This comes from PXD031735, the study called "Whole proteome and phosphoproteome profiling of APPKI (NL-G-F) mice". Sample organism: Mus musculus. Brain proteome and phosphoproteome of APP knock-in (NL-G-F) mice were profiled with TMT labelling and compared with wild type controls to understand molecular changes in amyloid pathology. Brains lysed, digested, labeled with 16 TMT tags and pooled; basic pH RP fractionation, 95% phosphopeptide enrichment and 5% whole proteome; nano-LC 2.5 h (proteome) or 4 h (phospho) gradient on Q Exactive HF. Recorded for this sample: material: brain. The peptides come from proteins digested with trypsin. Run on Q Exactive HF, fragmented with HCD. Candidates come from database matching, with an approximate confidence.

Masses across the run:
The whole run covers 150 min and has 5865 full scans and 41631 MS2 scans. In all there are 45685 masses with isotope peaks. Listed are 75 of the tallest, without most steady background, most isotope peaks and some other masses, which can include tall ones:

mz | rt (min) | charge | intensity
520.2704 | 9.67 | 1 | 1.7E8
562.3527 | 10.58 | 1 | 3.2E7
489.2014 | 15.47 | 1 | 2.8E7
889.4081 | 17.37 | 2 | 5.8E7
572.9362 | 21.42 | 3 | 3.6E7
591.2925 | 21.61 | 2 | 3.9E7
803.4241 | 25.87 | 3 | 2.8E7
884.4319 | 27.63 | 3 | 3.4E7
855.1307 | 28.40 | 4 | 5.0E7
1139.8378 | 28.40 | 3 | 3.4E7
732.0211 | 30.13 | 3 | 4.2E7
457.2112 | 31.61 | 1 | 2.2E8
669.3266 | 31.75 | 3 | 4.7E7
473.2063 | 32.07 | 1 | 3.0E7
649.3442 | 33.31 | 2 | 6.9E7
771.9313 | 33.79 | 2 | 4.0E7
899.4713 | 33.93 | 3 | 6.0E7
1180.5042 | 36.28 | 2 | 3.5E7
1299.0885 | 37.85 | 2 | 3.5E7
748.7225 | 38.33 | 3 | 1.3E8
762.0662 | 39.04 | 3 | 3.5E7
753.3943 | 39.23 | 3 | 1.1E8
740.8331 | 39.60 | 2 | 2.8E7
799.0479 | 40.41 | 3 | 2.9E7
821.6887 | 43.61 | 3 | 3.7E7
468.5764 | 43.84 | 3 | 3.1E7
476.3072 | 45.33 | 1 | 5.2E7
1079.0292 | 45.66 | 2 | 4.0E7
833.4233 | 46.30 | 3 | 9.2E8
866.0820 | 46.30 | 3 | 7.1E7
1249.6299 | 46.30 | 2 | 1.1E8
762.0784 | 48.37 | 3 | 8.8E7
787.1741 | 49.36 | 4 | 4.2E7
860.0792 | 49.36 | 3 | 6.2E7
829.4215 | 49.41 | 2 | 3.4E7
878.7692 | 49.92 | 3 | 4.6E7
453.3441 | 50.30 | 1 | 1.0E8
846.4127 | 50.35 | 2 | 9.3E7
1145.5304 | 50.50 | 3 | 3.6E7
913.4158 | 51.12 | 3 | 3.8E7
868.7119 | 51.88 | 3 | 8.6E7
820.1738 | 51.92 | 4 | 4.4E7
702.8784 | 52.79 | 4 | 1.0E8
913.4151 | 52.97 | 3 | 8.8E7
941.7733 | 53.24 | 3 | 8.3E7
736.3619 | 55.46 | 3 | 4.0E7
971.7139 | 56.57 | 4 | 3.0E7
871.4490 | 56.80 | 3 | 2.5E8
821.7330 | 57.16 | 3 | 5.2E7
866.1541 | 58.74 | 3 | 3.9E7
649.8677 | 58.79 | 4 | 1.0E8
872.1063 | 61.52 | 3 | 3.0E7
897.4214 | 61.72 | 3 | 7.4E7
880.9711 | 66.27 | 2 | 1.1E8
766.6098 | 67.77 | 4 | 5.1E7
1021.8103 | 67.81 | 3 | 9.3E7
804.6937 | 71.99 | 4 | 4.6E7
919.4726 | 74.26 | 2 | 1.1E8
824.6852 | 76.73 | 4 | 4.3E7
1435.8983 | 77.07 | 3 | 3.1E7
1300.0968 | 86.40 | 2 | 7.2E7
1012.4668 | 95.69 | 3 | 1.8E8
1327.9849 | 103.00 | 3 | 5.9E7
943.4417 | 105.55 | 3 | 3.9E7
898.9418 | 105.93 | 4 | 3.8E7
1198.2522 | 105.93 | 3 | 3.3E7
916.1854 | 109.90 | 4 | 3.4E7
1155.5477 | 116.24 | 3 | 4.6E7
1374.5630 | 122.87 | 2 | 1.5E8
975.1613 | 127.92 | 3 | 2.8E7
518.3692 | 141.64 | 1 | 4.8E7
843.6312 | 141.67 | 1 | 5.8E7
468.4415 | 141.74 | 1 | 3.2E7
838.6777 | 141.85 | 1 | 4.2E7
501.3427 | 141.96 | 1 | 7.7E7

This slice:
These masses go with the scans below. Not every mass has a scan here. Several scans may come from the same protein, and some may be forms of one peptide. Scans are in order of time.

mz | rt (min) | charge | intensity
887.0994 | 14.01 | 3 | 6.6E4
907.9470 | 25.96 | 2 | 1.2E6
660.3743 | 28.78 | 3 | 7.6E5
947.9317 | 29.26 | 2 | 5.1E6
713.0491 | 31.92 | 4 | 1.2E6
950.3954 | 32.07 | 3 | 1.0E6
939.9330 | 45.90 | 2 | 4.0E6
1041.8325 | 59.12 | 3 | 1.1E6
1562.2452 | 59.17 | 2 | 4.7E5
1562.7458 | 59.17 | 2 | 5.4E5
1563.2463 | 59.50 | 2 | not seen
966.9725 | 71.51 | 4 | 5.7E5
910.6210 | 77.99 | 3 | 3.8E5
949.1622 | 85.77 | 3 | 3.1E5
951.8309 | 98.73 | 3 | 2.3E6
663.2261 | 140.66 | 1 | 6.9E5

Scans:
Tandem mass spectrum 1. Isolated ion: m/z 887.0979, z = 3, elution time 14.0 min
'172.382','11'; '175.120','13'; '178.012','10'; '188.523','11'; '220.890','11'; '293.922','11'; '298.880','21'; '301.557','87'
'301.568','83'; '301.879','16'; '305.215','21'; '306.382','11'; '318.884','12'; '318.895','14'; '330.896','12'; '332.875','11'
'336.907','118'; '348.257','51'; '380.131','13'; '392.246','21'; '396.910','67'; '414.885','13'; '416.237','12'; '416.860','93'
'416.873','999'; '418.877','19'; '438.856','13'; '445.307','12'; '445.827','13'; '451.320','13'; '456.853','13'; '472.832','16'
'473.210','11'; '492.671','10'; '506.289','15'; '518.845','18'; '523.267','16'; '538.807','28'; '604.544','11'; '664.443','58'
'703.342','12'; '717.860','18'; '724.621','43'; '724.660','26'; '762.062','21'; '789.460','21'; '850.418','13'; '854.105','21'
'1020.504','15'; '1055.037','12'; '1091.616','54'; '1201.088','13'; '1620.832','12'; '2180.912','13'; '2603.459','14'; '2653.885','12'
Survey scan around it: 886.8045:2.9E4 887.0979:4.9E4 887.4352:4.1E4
Peak identities:
y(1)	175.12
y(3)	664.44
y(7)	1091.62
b(1)	392.25
b(2)	506.29
b(5)	850.42
precursor-H3PO4(3+)	854.11
whole tag	305.22
Sequence: [TMTpro]-SNSQENVEAS[Phospho]HPSQDGK[TMTpro]R selected as M+1 - low; else [TMTpro]-SNS[Phospho]QENVEASHPSQDGK[TMTpro]R selected as M+1 - very low
The fragments leave the site open.
Protein: Amyloid-beta A4 precursor protein-binding family A member 1 (Apba1, B2RUJ5), if the peptide is right

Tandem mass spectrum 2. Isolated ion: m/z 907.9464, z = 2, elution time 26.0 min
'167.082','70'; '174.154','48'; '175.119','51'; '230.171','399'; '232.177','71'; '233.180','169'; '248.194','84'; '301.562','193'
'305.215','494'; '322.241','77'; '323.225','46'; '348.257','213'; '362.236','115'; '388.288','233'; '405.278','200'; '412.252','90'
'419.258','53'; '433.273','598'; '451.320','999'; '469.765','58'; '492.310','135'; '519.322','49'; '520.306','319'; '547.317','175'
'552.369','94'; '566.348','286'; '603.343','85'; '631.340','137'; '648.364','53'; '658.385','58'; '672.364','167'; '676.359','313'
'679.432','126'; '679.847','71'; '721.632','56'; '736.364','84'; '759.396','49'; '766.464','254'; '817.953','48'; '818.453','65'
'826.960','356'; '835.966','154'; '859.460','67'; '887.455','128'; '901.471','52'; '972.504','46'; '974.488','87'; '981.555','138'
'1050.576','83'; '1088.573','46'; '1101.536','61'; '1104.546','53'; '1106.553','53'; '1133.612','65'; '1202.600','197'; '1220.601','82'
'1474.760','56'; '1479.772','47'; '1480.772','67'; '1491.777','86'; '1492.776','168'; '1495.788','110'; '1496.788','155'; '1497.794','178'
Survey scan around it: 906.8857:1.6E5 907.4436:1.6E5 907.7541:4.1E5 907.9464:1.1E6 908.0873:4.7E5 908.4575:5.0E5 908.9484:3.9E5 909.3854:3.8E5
Peak identities:
y(1)	451.32
y(2)	566.35
y(3)	679.43
y(4)	766.46
y(6)	981.56
b(1)	433.27
b(2)	520.31
y(7)-H3PO4	1050.58
b(3)-CH4SO	603.34
b(4)-H3PO4	736.36
a(1)	405.28
a(2)	492.31
whole tag	305.22
Sequence: [TMTpro]-QSM[Oxidation]S[Phospho]SQSLDK[TMTpro] - fairly high
Protein: Amyloid-beta A4 precursor protein-binding family A member 1 (Apba1, B2RUJ5)

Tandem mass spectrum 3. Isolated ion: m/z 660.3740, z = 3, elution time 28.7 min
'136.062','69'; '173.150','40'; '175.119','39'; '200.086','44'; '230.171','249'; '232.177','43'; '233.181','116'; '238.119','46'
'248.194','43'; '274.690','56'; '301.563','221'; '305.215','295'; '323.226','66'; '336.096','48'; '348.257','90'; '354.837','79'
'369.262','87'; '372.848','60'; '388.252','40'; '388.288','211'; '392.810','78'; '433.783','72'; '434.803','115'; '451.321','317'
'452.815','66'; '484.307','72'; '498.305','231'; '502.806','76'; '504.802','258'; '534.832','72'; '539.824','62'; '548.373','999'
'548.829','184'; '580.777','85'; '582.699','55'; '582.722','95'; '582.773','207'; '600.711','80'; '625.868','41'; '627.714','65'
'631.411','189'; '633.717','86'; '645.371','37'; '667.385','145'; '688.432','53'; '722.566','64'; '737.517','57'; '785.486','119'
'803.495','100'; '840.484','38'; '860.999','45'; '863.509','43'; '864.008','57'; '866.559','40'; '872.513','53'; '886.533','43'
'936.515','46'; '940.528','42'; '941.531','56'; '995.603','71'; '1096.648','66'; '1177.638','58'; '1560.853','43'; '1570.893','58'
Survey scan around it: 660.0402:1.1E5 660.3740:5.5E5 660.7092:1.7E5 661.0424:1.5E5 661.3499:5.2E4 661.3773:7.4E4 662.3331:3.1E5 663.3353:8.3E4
Peak identities:
y(1)	451.32
y(2)	548.37
y(2)(2+)	274.69
b(1)	737.52
b(1)(2+)	369.26
b(2)	866.56
b(2)(2+)	433.78
b(3)	995.60
b(3)(2+)	498.31
b(4)	1096.65
b(4)(2+)	548.83
b(6)(2+)	625.87
y(3)-H3PO4	631.41
y(4)-H3PO4	688.43
y(5)-H3PO4	785.49
y(6)-H3PO4	886.53
b(4)-H2O(2+)	539.82
b(7)-H3PO4(2+)	667.39
precursor-H3PO4(3+)	627.71
int. PGT[Phospho]	336.10
whole tag	305.22
Sequence: [TMTpro]-K[TMTpro]EETPGT[Phospho]PK[TMTpro] - high
Protein: Translocation protein SEC62 (Sec62, Q8BU14)

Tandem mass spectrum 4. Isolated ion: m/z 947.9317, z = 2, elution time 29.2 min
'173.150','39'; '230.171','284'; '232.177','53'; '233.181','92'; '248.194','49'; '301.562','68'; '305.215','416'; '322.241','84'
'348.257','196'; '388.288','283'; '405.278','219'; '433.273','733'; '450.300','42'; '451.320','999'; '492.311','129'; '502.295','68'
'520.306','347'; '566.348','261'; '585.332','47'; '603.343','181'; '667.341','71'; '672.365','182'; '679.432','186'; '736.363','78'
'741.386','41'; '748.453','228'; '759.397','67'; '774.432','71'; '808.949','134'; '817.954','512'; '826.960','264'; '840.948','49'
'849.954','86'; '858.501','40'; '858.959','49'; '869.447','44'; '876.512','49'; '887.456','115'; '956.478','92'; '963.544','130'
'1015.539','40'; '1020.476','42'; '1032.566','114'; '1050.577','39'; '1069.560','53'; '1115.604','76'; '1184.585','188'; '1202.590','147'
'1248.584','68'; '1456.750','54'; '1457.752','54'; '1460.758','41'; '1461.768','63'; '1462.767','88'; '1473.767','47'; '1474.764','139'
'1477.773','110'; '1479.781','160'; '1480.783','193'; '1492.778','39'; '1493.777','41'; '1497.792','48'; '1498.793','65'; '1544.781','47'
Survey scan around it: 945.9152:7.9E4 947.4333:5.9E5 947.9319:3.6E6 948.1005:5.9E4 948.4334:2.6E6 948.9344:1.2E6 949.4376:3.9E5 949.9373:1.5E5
Against scan 2, this peptide measures about 79.97 Da heavier. Shared peaks include that scan's b(1), b(2), y(1), y(2) and y(3).
Peak identities:
y(1)	451.32
y(2)	566.35
y(3)	679.43
b(1)	433.27
b(2)	520.31
b(3)	667.34
y(4)-H3PO4	748.45
y(5)-H3PO4	876.51
y(5)-H2O	956.48
y(6)-H3PO4	963.54
b(2)-H2O	502.30
b(3)-CH4SO	603.34
b(4)-H3PO4	736.36
a(1)	405.28
a(2)	492.31
whole tag	305.22
Sequence: [TMTpro]-QSM[Oxidation]S[Phospho]SQS[Phospho]LDK[TMTpro] - fairly high
Protein: Amyloid-beta A4 precursor protein-binding family A member 1 (Apba1, B2RUJ5)

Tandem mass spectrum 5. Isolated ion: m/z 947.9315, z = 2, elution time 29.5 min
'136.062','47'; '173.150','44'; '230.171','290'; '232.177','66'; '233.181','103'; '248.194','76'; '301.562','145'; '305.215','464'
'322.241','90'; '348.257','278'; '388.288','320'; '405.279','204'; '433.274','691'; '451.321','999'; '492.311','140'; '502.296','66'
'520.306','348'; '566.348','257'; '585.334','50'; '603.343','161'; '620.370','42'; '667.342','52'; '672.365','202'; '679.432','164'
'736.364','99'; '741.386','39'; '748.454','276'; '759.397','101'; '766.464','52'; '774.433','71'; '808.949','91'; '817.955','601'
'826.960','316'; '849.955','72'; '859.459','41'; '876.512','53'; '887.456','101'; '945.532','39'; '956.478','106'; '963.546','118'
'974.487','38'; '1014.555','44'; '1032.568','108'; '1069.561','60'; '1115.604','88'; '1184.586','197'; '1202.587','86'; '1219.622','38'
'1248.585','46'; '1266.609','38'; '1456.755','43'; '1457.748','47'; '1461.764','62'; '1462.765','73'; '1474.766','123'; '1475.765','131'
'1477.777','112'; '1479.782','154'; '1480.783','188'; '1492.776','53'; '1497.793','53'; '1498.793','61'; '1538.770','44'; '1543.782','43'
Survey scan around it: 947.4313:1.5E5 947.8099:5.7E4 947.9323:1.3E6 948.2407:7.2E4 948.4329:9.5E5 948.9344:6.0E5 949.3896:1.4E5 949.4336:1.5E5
Same precursor as scan 4 and at about the same time. Shared peaks include scan 4's b(1), b(2), b(3), y(1), y(2) and y(3).
Peak identities:
y(1)	451.32
y(2)	566.35
y(3)	679.43
y(5)	974.49
b(1)	433.27
b(2)	520.31
b(3)	667.34
y(4)-H3PO4	748.45
y(5)-H3PO4	876.51
y(5)-H2O	956.48
y(6)-H3PO4	963.55
b(2)-H2O	502.30
b(3)-CH4SO	603.34
b(4)-H3PO4	736.36
a(1)	405.28
a(2)	492.31
whole tag	305.22
Sequence: [TMTpro]-QSM[Oxidation]S[Phospho]SQS[Phospho]LDK[TMTpro] - fairly high; else [TMTpro]-QSM[Oxidation]S[Phospho]S[Phospho]QSLDK[TMTpro] - very low
The fragments leave the site open.
Protein: Amyloid-beta A4 precursor protein-binding family A member 1 (Apba1, B2RUJ5)

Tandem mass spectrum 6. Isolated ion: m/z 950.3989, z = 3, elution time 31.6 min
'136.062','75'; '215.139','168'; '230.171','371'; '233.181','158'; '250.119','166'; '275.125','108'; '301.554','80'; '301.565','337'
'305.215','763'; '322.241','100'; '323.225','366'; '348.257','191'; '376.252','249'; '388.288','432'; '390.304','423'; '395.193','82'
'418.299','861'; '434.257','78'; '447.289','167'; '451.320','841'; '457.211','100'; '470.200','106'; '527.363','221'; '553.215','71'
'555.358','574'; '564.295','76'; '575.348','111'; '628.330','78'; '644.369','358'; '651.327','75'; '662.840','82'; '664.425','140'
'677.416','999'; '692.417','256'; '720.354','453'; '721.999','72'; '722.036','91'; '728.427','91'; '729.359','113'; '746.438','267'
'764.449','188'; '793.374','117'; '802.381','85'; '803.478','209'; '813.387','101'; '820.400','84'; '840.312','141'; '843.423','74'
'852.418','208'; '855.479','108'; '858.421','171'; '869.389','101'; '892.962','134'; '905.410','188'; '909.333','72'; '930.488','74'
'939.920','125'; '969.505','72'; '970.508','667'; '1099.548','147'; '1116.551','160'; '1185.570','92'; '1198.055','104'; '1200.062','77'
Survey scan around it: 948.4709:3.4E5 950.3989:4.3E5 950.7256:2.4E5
Peak identities:
y(1)	451.32
y(3)	677.42
b(1)	418.30
b(2)	555.36
b(3)	692.42
b(4)	855.48
b(5)	970.51
b(6)	1099.55
b(7)(2+)	628.33
y(4)-H3PO4	746.44
b(8)-H3PO4(2+)	662.84
b(9)-H3PO4(2+)	720.35
b(11)-H3PO4(2+)	813.39
a(1)	390.30
a(2)	527.36
a(3)	664.43
int. HH	275.13
int. HHYD	553.22
whole tag	305.22
Sequence: [TMTpro]-LHHYDERS[Phospho]DGES[Phospho]DS[Phospho]PEK[TMTpro] - high
Protein: Amyloid-beta A4 precursor protein-binding family A member 1 (Apba1, B2RUJ5)

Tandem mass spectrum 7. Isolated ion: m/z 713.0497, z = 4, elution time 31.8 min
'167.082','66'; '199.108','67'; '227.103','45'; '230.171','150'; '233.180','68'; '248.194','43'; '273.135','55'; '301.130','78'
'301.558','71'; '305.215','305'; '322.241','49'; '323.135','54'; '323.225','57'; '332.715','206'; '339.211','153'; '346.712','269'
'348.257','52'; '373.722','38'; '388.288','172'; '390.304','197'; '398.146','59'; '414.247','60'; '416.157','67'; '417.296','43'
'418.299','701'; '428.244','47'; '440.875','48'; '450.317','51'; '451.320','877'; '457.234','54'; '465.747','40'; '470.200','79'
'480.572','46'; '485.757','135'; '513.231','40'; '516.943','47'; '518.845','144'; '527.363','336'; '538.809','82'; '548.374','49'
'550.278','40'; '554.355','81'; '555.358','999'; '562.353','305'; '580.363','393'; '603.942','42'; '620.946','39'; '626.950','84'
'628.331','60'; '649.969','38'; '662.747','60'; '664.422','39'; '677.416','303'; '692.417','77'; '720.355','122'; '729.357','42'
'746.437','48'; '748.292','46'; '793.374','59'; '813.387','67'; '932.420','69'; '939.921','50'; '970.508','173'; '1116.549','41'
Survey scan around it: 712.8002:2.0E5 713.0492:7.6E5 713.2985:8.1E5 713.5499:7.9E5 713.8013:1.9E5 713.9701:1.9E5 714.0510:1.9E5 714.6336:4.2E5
Same neutral mass as scan 6, at another charge and at about the same time. The peaks in common include that scan's b(1), b(2), b(3), b(5), b(7)(2+), y(1) and y(3).
Peak identities:
y(1)	451.32
y(2)	580.36
y(3)	677.42
y(3)(2+)	339.21
b(1)	418.30
b(2)	555.36
b(3)	692.42
b(3)(2+)	346.71
b(4)(2+)	428.24
b(5)	970.51
b(5)(2+)	485.76
b(6)(2+)	550.28
b(7)(2+)	628.33
b(9)(3+)	513.23
y(2)-H2O	562.35
y(4)-H3PO4	746.44
y(4)-H3PO4(2+)	373.72
b(9)-H3PO4(2+)	720.36
b(11)-H3PO4(2+)	813.39
a(1)	390.30
a(2)	527.36
a(3)	664.42
int. PE-CO	199.11
int. PE	227.10
int. HY-CO	273.14
int. HY	301.13
int. HYD	416.16
whole tag	305.22
Sequence: [TMTpro]-LHHYDERS[Phospho]DGES[Phospho]DS[Phospho]PEK[TMTpro] - fairly high
Protein: Amyloid-beta A4 precursor protein-binding family A member 1 (Apba1, B2RUJ5)

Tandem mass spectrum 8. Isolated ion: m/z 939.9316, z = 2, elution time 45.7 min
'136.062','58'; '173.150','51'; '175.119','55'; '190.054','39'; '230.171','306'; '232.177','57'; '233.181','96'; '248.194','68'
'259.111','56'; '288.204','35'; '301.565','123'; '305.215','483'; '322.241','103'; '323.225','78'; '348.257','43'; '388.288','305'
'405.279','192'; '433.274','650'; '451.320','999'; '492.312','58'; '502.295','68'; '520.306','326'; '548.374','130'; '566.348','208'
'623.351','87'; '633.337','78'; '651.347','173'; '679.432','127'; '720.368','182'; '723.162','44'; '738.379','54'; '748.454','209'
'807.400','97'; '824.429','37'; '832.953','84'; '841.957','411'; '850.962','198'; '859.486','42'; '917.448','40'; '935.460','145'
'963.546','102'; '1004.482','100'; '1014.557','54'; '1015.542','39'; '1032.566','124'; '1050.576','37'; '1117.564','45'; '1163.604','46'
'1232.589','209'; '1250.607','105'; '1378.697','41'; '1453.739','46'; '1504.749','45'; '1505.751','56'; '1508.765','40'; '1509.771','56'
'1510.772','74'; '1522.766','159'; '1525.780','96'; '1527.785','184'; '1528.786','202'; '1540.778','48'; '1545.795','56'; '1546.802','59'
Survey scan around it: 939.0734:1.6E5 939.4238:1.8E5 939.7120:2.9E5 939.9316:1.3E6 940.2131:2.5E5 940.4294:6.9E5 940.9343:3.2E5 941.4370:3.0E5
Relative to scan 5, the neutral mass is about 16.00 Da lighter. The peaks in common include scan 5's b(1), b(2), y(1), y(2) and y(3). Moved by the same mass: that scan's b(3) to 651.35.
Peak identities:
y(1)	451.32
y(2)	566.35
y(3)	679.43
b(1)	433.27
b(2)	520.31
b(3)	651.35
y(4)-H3PO4	748.45
y(6)-H3PO4	963.55
b(2)-H2O	502.30
b(3)-H2O	633.34
b(4)-H3PO4	720.37
b(5)-H3PO4	807.40
b(6)-H3PO4	935.46
a(1)	405.28
a(2)	492.31
a(3)	623.35
whole tag	305.22
Sequence: [TMTpro]-QSMS[Phospho]SQS[Phospho]LDK[TMTpro] - medium; else [TMTpro]-QSMSS[Phospho]QS[Phospho]LDK[TMTpro] - very low
The fragments leave the site open.
Protein: Amyloid-beta A4 precursor protein-binding family A member 1 (Apba1, B2RUJ5)

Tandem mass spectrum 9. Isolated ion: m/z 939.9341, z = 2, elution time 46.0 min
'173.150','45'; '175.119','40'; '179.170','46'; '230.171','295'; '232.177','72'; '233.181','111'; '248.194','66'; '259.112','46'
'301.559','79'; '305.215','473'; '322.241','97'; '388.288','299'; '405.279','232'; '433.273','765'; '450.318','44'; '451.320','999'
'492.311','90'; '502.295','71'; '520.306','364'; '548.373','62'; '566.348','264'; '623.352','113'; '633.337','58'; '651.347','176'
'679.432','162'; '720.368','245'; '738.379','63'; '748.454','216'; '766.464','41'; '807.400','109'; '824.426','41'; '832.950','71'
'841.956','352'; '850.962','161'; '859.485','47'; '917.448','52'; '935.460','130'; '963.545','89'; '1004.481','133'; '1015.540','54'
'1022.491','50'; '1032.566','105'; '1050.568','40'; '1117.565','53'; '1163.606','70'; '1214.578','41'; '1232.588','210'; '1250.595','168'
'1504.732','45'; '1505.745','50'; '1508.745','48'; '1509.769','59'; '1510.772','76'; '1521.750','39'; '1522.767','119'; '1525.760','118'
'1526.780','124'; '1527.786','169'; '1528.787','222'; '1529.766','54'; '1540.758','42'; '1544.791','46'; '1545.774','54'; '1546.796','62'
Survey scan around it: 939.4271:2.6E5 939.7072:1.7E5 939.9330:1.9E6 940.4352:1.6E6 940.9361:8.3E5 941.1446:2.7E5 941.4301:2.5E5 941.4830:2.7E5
Compared with scan 5, the neutral mass is about 15.99 Da lighter. The peaks in common include that scan's b(1), b(2), y(1), y(2) and y(3). Shifted by that mass: that scan's b(3) to 651.35.
Peak identities:
y(1)	451.32
y(2)	566.35
y(3)	679.43
b(1)	433.27
b(2)	520.31
b(3)	651.35
y(4)-H3PO4	748.45
y(6)-H3PO4	963.55
b(2)-H2O	502.30
b(3)-H2O	633.34
b(4)-H3PO4	720.37
b(5)-H3PO4	807.40
b(6)-H3PO4	935.46
a(1)	405.28
a(2)	492.31
a(3)	623.35
whole tag	305.22
Sequence: [TMTpro]-QSMS[Phospho]SQS[Phospho]LDK[TMTpro] - medium; else [TMTpro]-QSMSS[Phospho]QS[Phospho]LDK[TMTpro] - very low
The fragments leave the site open.
Protein: Amyloid-beta A4 precursor protein-binding family A member 1 (Apba1, B2RUJ5)

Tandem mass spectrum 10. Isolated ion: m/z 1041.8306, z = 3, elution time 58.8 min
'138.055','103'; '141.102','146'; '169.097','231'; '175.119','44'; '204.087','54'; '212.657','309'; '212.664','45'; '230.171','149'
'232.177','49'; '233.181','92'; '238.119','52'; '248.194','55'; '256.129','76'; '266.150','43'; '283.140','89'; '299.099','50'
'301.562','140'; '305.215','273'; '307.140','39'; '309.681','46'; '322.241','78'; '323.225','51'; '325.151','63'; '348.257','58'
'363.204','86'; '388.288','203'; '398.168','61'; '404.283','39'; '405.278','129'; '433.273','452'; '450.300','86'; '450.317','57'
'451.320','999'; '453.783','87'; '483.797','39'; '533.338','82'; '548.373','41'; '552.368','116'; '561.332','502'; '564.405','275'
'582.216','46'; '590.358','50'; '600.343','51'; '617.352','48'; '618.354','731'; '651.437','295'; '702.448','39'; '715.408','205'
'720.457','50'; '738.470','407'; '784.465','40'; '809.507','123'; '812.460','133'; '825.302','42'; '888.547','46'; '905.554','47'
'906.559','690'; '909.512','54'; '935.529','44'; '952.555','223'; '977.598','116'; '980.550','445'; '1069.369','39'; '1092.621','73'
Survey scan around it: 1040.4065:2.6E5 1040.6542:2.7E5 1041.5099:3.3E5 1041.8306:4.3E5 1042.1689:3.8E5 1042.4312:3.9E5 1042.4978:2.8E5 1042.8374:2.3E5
Peak identities:
y(1)	451.32
y(2)	564.41
y(3)	651.44
y(4)	738.47
y(5)	809.51
y(6)	906.56
y(6)(2+)	453.78
y(7)	977.60
y(8)	1092.62
b(1)	433.27
b(2)	561.33
b(3)	618.35
b(4)	715.41
b(5)	812.46
b(6)	909.51
b(7)	980.55
y(4)-H2O	720.46
y(6)-H2O	888.55
b(3)-H2O	600.34
a(1)	405.28
a(2)	533.34
a(3)	590.36
a(5)	784.47
a(7)	952.56
int. PA-CO	141.10
int. PA	169.10
int. PAS-H2O	238.12
int. PAS	256.13
int. PPA	266.15
int. QGP	283.14
int. PPPA	363.20
int. PAND	398.17
whole tag	305.22
Sequence: [TMTpro]-QQGPPPAPANDS[Phospho]DNEEDAPASSLK[TMTpro] - high
Protein: Protein TANC1 (Tanc1, Q0VGY8)

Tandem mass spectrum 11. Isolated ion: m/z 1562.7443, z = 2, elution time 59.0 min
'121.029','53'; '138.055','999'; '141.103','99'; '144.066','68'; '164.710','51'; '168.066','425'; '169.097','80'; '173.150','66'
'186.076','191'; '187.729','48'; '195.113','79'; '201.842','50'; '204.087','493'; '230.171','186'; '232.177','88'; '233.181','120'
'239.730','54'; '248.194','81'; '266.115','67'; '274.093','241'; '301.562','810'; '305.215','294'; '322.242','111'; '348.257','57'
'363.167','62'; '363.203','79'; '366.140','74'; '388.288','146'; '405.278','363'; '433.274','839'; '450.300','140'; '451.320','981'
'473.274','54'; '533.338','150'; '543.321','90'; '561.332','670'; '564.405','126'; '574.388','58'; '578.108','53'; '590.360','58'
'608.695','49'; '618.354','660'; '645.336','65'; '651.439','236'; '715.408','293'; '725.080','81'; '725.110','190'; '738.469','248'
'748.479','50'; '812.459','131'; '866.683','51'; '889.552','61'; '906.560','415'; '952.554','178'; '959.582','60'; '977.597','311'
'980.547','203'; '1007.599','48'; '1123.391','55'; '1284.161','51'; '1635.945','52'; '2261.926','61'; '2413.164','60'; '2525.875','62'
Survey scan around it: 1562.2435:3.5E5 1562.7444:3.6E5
Peak identities:
y(1)	451.32
y(2)	564.41
y(3)	651.44
y(4)	738.47
y(6)	906.56
y(7)	977.60
b(1)	433.27
b(2)	561.33
b(3)	618.35
b(4)	715.41
b(5)	812.46
b(7)	980.55
y(7)-H2O	959.58
b(2)-H2O	543.32
a(1)	405.28
a(2)	533.34
a(3)	590.36
a(7)	952.55
int. PA-CO	141.10
int. PA	169.10
int. PP	195.11
int. PPPA	363.20
whole tag	305.22
Sequence: [TMTpro]-QQGPPPAPANDS[Phospho]DNEEDAPASSLK[TMTpro] selected as M+1 - fairly high
Protein: Protein TANC1 (Tanc1, Q0VGY8)

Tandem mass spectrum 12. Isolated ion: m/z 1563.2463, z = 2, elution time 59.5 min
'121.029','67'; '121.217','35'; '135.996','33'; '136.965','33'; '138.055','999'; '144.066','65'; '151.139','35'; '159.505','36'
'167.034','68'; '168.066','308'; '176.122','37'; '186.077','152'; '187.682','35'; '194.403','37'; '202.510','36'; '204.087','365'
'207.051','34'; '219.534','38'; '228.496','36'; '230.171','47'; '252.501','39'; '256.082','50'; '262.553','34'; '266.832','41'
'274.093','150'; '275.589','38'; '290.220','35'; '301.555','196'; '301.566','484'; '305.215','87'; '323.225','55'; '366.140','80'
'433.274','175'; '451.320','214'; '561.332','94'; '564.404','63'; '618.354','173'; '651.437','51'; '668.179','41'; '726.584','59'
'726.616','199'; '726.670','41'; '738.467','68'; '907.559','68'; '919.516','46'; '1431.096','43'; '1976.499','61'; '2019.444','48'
Peak identities:
y(1)	451.32
y(2)	564.40
y(3)	651.44
y(4)	738.47
b(1)	433.27
b(2)	561.33
b(3)	618.35
whole tag	305.22
Sequence: [TMTpro]-QQGPPPAPANDS[Phospho]DNEEDAPASSLK[TMTpro] selected as M+2 - medium; else [TMTpro]-QQGPPPAPANDSDNEEDAPAS[Phospho]SLK[TMTpro] selected as M+2 - very low
The fragments leave the site open.
Protein: Protein TANC1 (Tanc1, Q0VGY8)

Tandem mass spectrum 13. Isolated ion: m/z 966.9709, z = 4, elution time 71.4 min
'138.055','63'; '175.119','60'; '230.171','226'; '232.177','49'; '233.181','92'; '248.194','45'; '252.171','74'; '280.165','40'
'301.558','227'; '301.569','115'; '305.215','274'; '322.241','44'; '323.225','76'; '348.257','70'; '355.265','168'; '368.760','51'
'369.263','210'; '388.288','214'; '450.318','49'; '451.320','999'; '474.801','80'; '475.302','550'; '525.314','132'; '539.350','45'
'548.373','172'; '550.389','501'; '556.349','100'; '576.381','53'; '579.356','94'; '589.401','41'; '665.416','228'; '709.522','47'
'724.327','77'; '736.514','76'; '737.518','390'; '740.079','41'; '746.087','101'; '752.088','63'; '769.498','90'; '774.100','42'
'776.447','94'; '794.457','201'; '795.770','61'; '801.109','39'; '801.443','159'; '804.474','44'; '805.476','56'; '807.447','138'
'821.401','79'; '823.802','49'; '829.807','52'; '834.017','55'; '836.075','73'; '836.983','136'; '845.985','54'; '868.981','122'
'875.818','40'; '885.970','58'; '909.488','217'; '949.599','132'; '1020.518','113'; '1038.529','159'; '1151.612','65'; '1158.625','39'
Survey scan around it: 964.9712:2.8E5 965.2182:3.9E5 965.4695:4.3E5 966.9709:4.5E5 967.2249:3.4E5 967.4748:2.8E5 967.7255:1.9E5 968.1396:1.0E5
Peak identities:
y(1)	451.32
y(2)	550.39
y(3)	665.42
y(4)	794.46
y(5)	909.49
y(6)	1038.53
y(7)	1151.61
b(1)	737.52
b(1)(2+)	369.26
b(3)	949.60
b(3)(2+)	475.30
b(6)(2+)	769.50
b(7)(2+)	834.02
b(7)(3+)	556.35
y(4)-H2O	776.45
y(6)-H2O	1020.52
a(1)	709.52
int. GVK[TMTpro]	589.40
whole tag	305.22
Sequence: [TMTpro]-K[TMTpro]PDGVK[TMTpro]ES[Phospho]TES[Phospho]S[Phospho]NTTIEDEDVK[TMTpro] - very low; else [TMTpro]-K[TMTpro]PDGVK[TMTpro]ES[Phospho]T[Phospho]ES[Phospho]SNTTIEDEDVK[TMTpro] - very low; else [TMTpro]-K[TMTpro]PDGVK[TMTpro]EST[Phospho]ES[Phospho]S[Phospho]NTTIEDEDVK[TMTpro] - very low; else [TMTpro]-K[TMTpro]PDGVK[TMTpro]ES[Phospho]T[Phospho]ESS[Phospho]NTTIEDEDVK[TMTpro] - very low
The fragments leave the site open.
Protein: Calcium/calmodulin-dependent protein kinase type II subunit delta (Camk2d, Q6PHZ2), if the peptide is right

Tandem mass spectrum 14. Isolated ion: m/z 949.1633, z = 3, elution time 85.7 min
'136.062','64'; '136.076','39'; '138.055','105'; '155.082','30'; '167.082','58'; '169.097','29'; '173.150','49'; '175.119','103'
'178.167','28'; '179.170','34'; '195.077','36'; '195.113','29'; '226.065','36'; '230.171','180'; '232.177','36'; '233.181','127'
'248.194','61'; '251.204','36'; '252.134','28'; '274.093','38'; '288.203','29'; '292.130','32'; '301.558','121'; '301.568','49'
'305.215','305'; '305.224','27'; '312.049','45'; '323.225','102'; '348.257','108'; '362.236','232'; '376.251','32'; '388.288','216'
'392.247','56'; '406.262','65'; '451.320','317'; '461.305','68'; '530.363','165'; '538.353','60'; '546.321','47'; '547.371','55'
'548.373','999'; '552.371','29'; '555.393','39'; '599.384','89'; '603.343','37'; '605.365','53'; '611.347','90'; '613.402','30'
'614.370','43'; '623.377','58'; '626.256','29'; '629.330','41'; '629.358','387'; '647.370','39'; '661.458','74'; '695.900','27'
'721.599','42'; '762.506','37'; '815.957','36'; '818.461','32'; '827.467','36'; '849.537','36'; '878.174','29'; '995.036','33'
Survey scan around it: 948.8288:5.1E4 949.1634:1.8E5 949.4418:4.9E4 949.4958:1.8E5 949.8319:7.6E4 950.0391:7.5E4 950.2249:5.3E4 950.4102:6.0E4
Peak identities:
y(1)	451.32
y(2)	548.37
y(3)	661.46
y(4)	762.51
y(5)	849.54
b(1)	362.24
b(3)	546.32
b(4)	647.37
y(2)-H2O	530.36
b(4)-H2O	629.36
b(7)-H3PO4(2+)	623.38
whole tag	305.22
Sequence: [TMTpro]-GPSTPK[TMTpro]S[Phospho]PGAS[Phospho]NFSTLPK[TMTpro] - fairly high
Protein: Ubiquitin carboxyl-terminal hydrolase 15 (Usp15, Q8R5H1)

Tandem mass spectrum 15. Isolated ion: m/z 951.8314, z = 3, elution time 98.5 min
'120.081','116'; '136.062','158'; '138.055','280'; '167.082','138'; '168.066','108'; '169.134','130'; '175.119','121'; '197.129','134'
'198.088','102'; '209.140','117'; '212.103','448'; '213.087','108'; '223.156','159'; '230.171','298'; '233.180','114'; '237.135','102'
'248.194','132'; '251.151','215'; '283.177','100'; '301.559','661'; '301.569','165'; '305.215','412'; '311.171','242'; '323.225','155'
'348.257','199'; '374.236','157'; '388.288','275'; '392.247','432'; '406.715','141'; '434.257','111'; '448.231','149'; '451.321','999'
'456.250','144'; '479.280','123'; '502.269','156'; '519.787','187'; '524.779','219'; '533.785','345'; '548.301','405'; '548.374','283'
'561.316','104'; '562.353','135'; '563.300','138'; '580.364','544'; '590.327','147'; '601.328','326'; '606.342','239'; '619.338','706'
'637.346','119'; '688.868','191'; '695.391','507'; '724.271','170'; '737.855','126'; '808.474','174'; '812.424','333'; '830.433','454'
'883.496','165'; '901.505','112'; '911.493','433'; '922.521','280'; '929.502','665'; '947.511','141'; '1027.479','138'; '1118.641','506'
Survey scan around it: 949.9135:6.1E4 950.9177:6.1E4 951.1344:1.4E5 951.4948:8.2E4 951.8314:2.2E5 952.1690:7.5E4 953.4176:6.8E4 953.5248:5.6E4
Peak identities:
y(1)	451.32
y(2)	580.36
y(3)	695.39
y(4)	808.47
y(5)	922.52
y(7)	1118.64
b(1)	392.25
b(2)	479.28
b(7)	1027.48
y(2)-H2O	562.35
b(3)-H3PO4	548.30
b(4)-H3PO4	619.34
b(6)-H3PO4	830.43
b(7)-H3PO4	929.50
b(8)-H3PO4(2+)	533.79
b(9)-H3PO4(2+)	590.33
b(11)-H2O(2+)	737.86
int. PV-CO	169.13
int. PV	197.13
int. VH-CO	209.14
int. PN	212.10
int. HI-CO	223.16
int. VH	237.14
int. HI	251.15
int. PNV	311.17
int. PNVH	448.23
int. PNVHI	561.32
whole tag	305.22
Sequence: [TMTpro]-SSS[Phospho]APNVHINTIEPVNIDEK[TMTpro] selected as M+1 - high
Protein: Isoform 1 of Serine/threonine-protein kinase B-raf (Braf, P28028-1)

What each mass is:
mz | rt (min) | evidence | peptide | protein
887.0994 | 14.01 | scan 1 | [TMTpro]-SNSQENVEAS[Phospho]HPSQDGK[TMTpro]R selected as M+1 (uncertain) | Apba1, if the peptide is right
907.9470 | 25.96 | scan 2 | [TMTpro]-QSM[Oxidation]S[Phospho]SQSLDK[TMTpro] | Apba1
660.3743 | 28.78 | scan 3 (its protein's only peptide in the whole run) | [TMTpro]-K[TMTpro]EETPGT[Phospho]PK[TMTpro] | Sec62 (rests on one peptide)
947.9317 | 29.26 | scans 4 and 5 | [TMTpro]-QSM[Oxidation]S[Phospho]SQS[Phospho]LDK[TMTpro] | Apba1
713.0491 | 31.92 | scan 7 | [TMTpro]-LHHYDERS[Phospho]DGES[Phospho]DS[Phospho]PEK[TMTpro] | Apba1
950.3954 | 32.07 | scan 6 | [TMTpro]-LHHYDERS[Phospho]DGES[Phospho]DS[Phospho]PEK[TMTpro] | Apba1
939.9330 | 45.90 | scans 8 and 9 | [TMTpro]-QSMS[Phospho]SQS[Phospho]LDK[TMTpro] (site uncertain) | Apba1
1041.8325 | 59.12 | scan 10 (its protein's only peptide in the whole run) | [TMTpro]-QQGPPPAPANDS[Phospho]DNEEDAPASSLK[TMTpro] | Tanc1 (rests on one peptide)
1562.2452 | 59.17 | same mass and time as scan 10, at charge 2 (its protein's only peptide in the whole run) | [TMTpro]-QQGPPPAPANDS[Phospho]DNEEDAPASSLK[TMTpro] | Tanc1 (rests on one peptide)
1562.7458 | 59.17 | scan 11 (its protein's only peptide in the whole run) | [TMTpro]-QQGPPPAPANDS[Phospho]DNEEDAPASSLK[TMTpro] selected as M+1 | Tanc1 (rests on one peptide)
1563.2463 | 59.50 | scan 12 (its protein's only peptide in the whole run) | [TMTpro]-QQGPPPAPANDS[Phospho]DNEEDAPASSLK[TMTpro] selected as M+2 (site uncertain) | Tanc1 (rests on one peptide)
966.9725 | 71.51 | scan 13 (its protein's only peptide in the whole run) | [TMTpro]-K[TMTpro]PDGVK[TMTpro]ES[Phospho]TES[Phospho]S[Phospho]NTTIEDEDVK[TMTpro] (only a guess) | Camk2d, if the peptide is right (rests on one peptide)
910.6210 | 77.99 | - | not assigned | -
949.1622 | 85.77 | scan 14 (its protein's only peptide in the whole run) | [TMTpro]-GPSTPK[TMTpro]S[Phospho]PGAS[Phospho]NFSTLPK[TMTpro] | Usp15 (rests on one peptide)
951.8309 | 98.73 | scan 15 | [TMTpro]-SSS[Phospho]APNVHINTIEPVNIDEK[TMTpro] selected as M+1 | Braf
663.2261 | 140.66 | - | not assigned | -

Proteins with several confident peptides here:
- Scans 2, 4, 5, 6, 7, 8 and 9: 2 peptides of Amyloid-beta A4 precursor protein-binding family A member 1 (Apba1, B2RUJ5). These scans cover residues 239-255 and 283-292 of its 842 residues. Scan 1 may belong here too.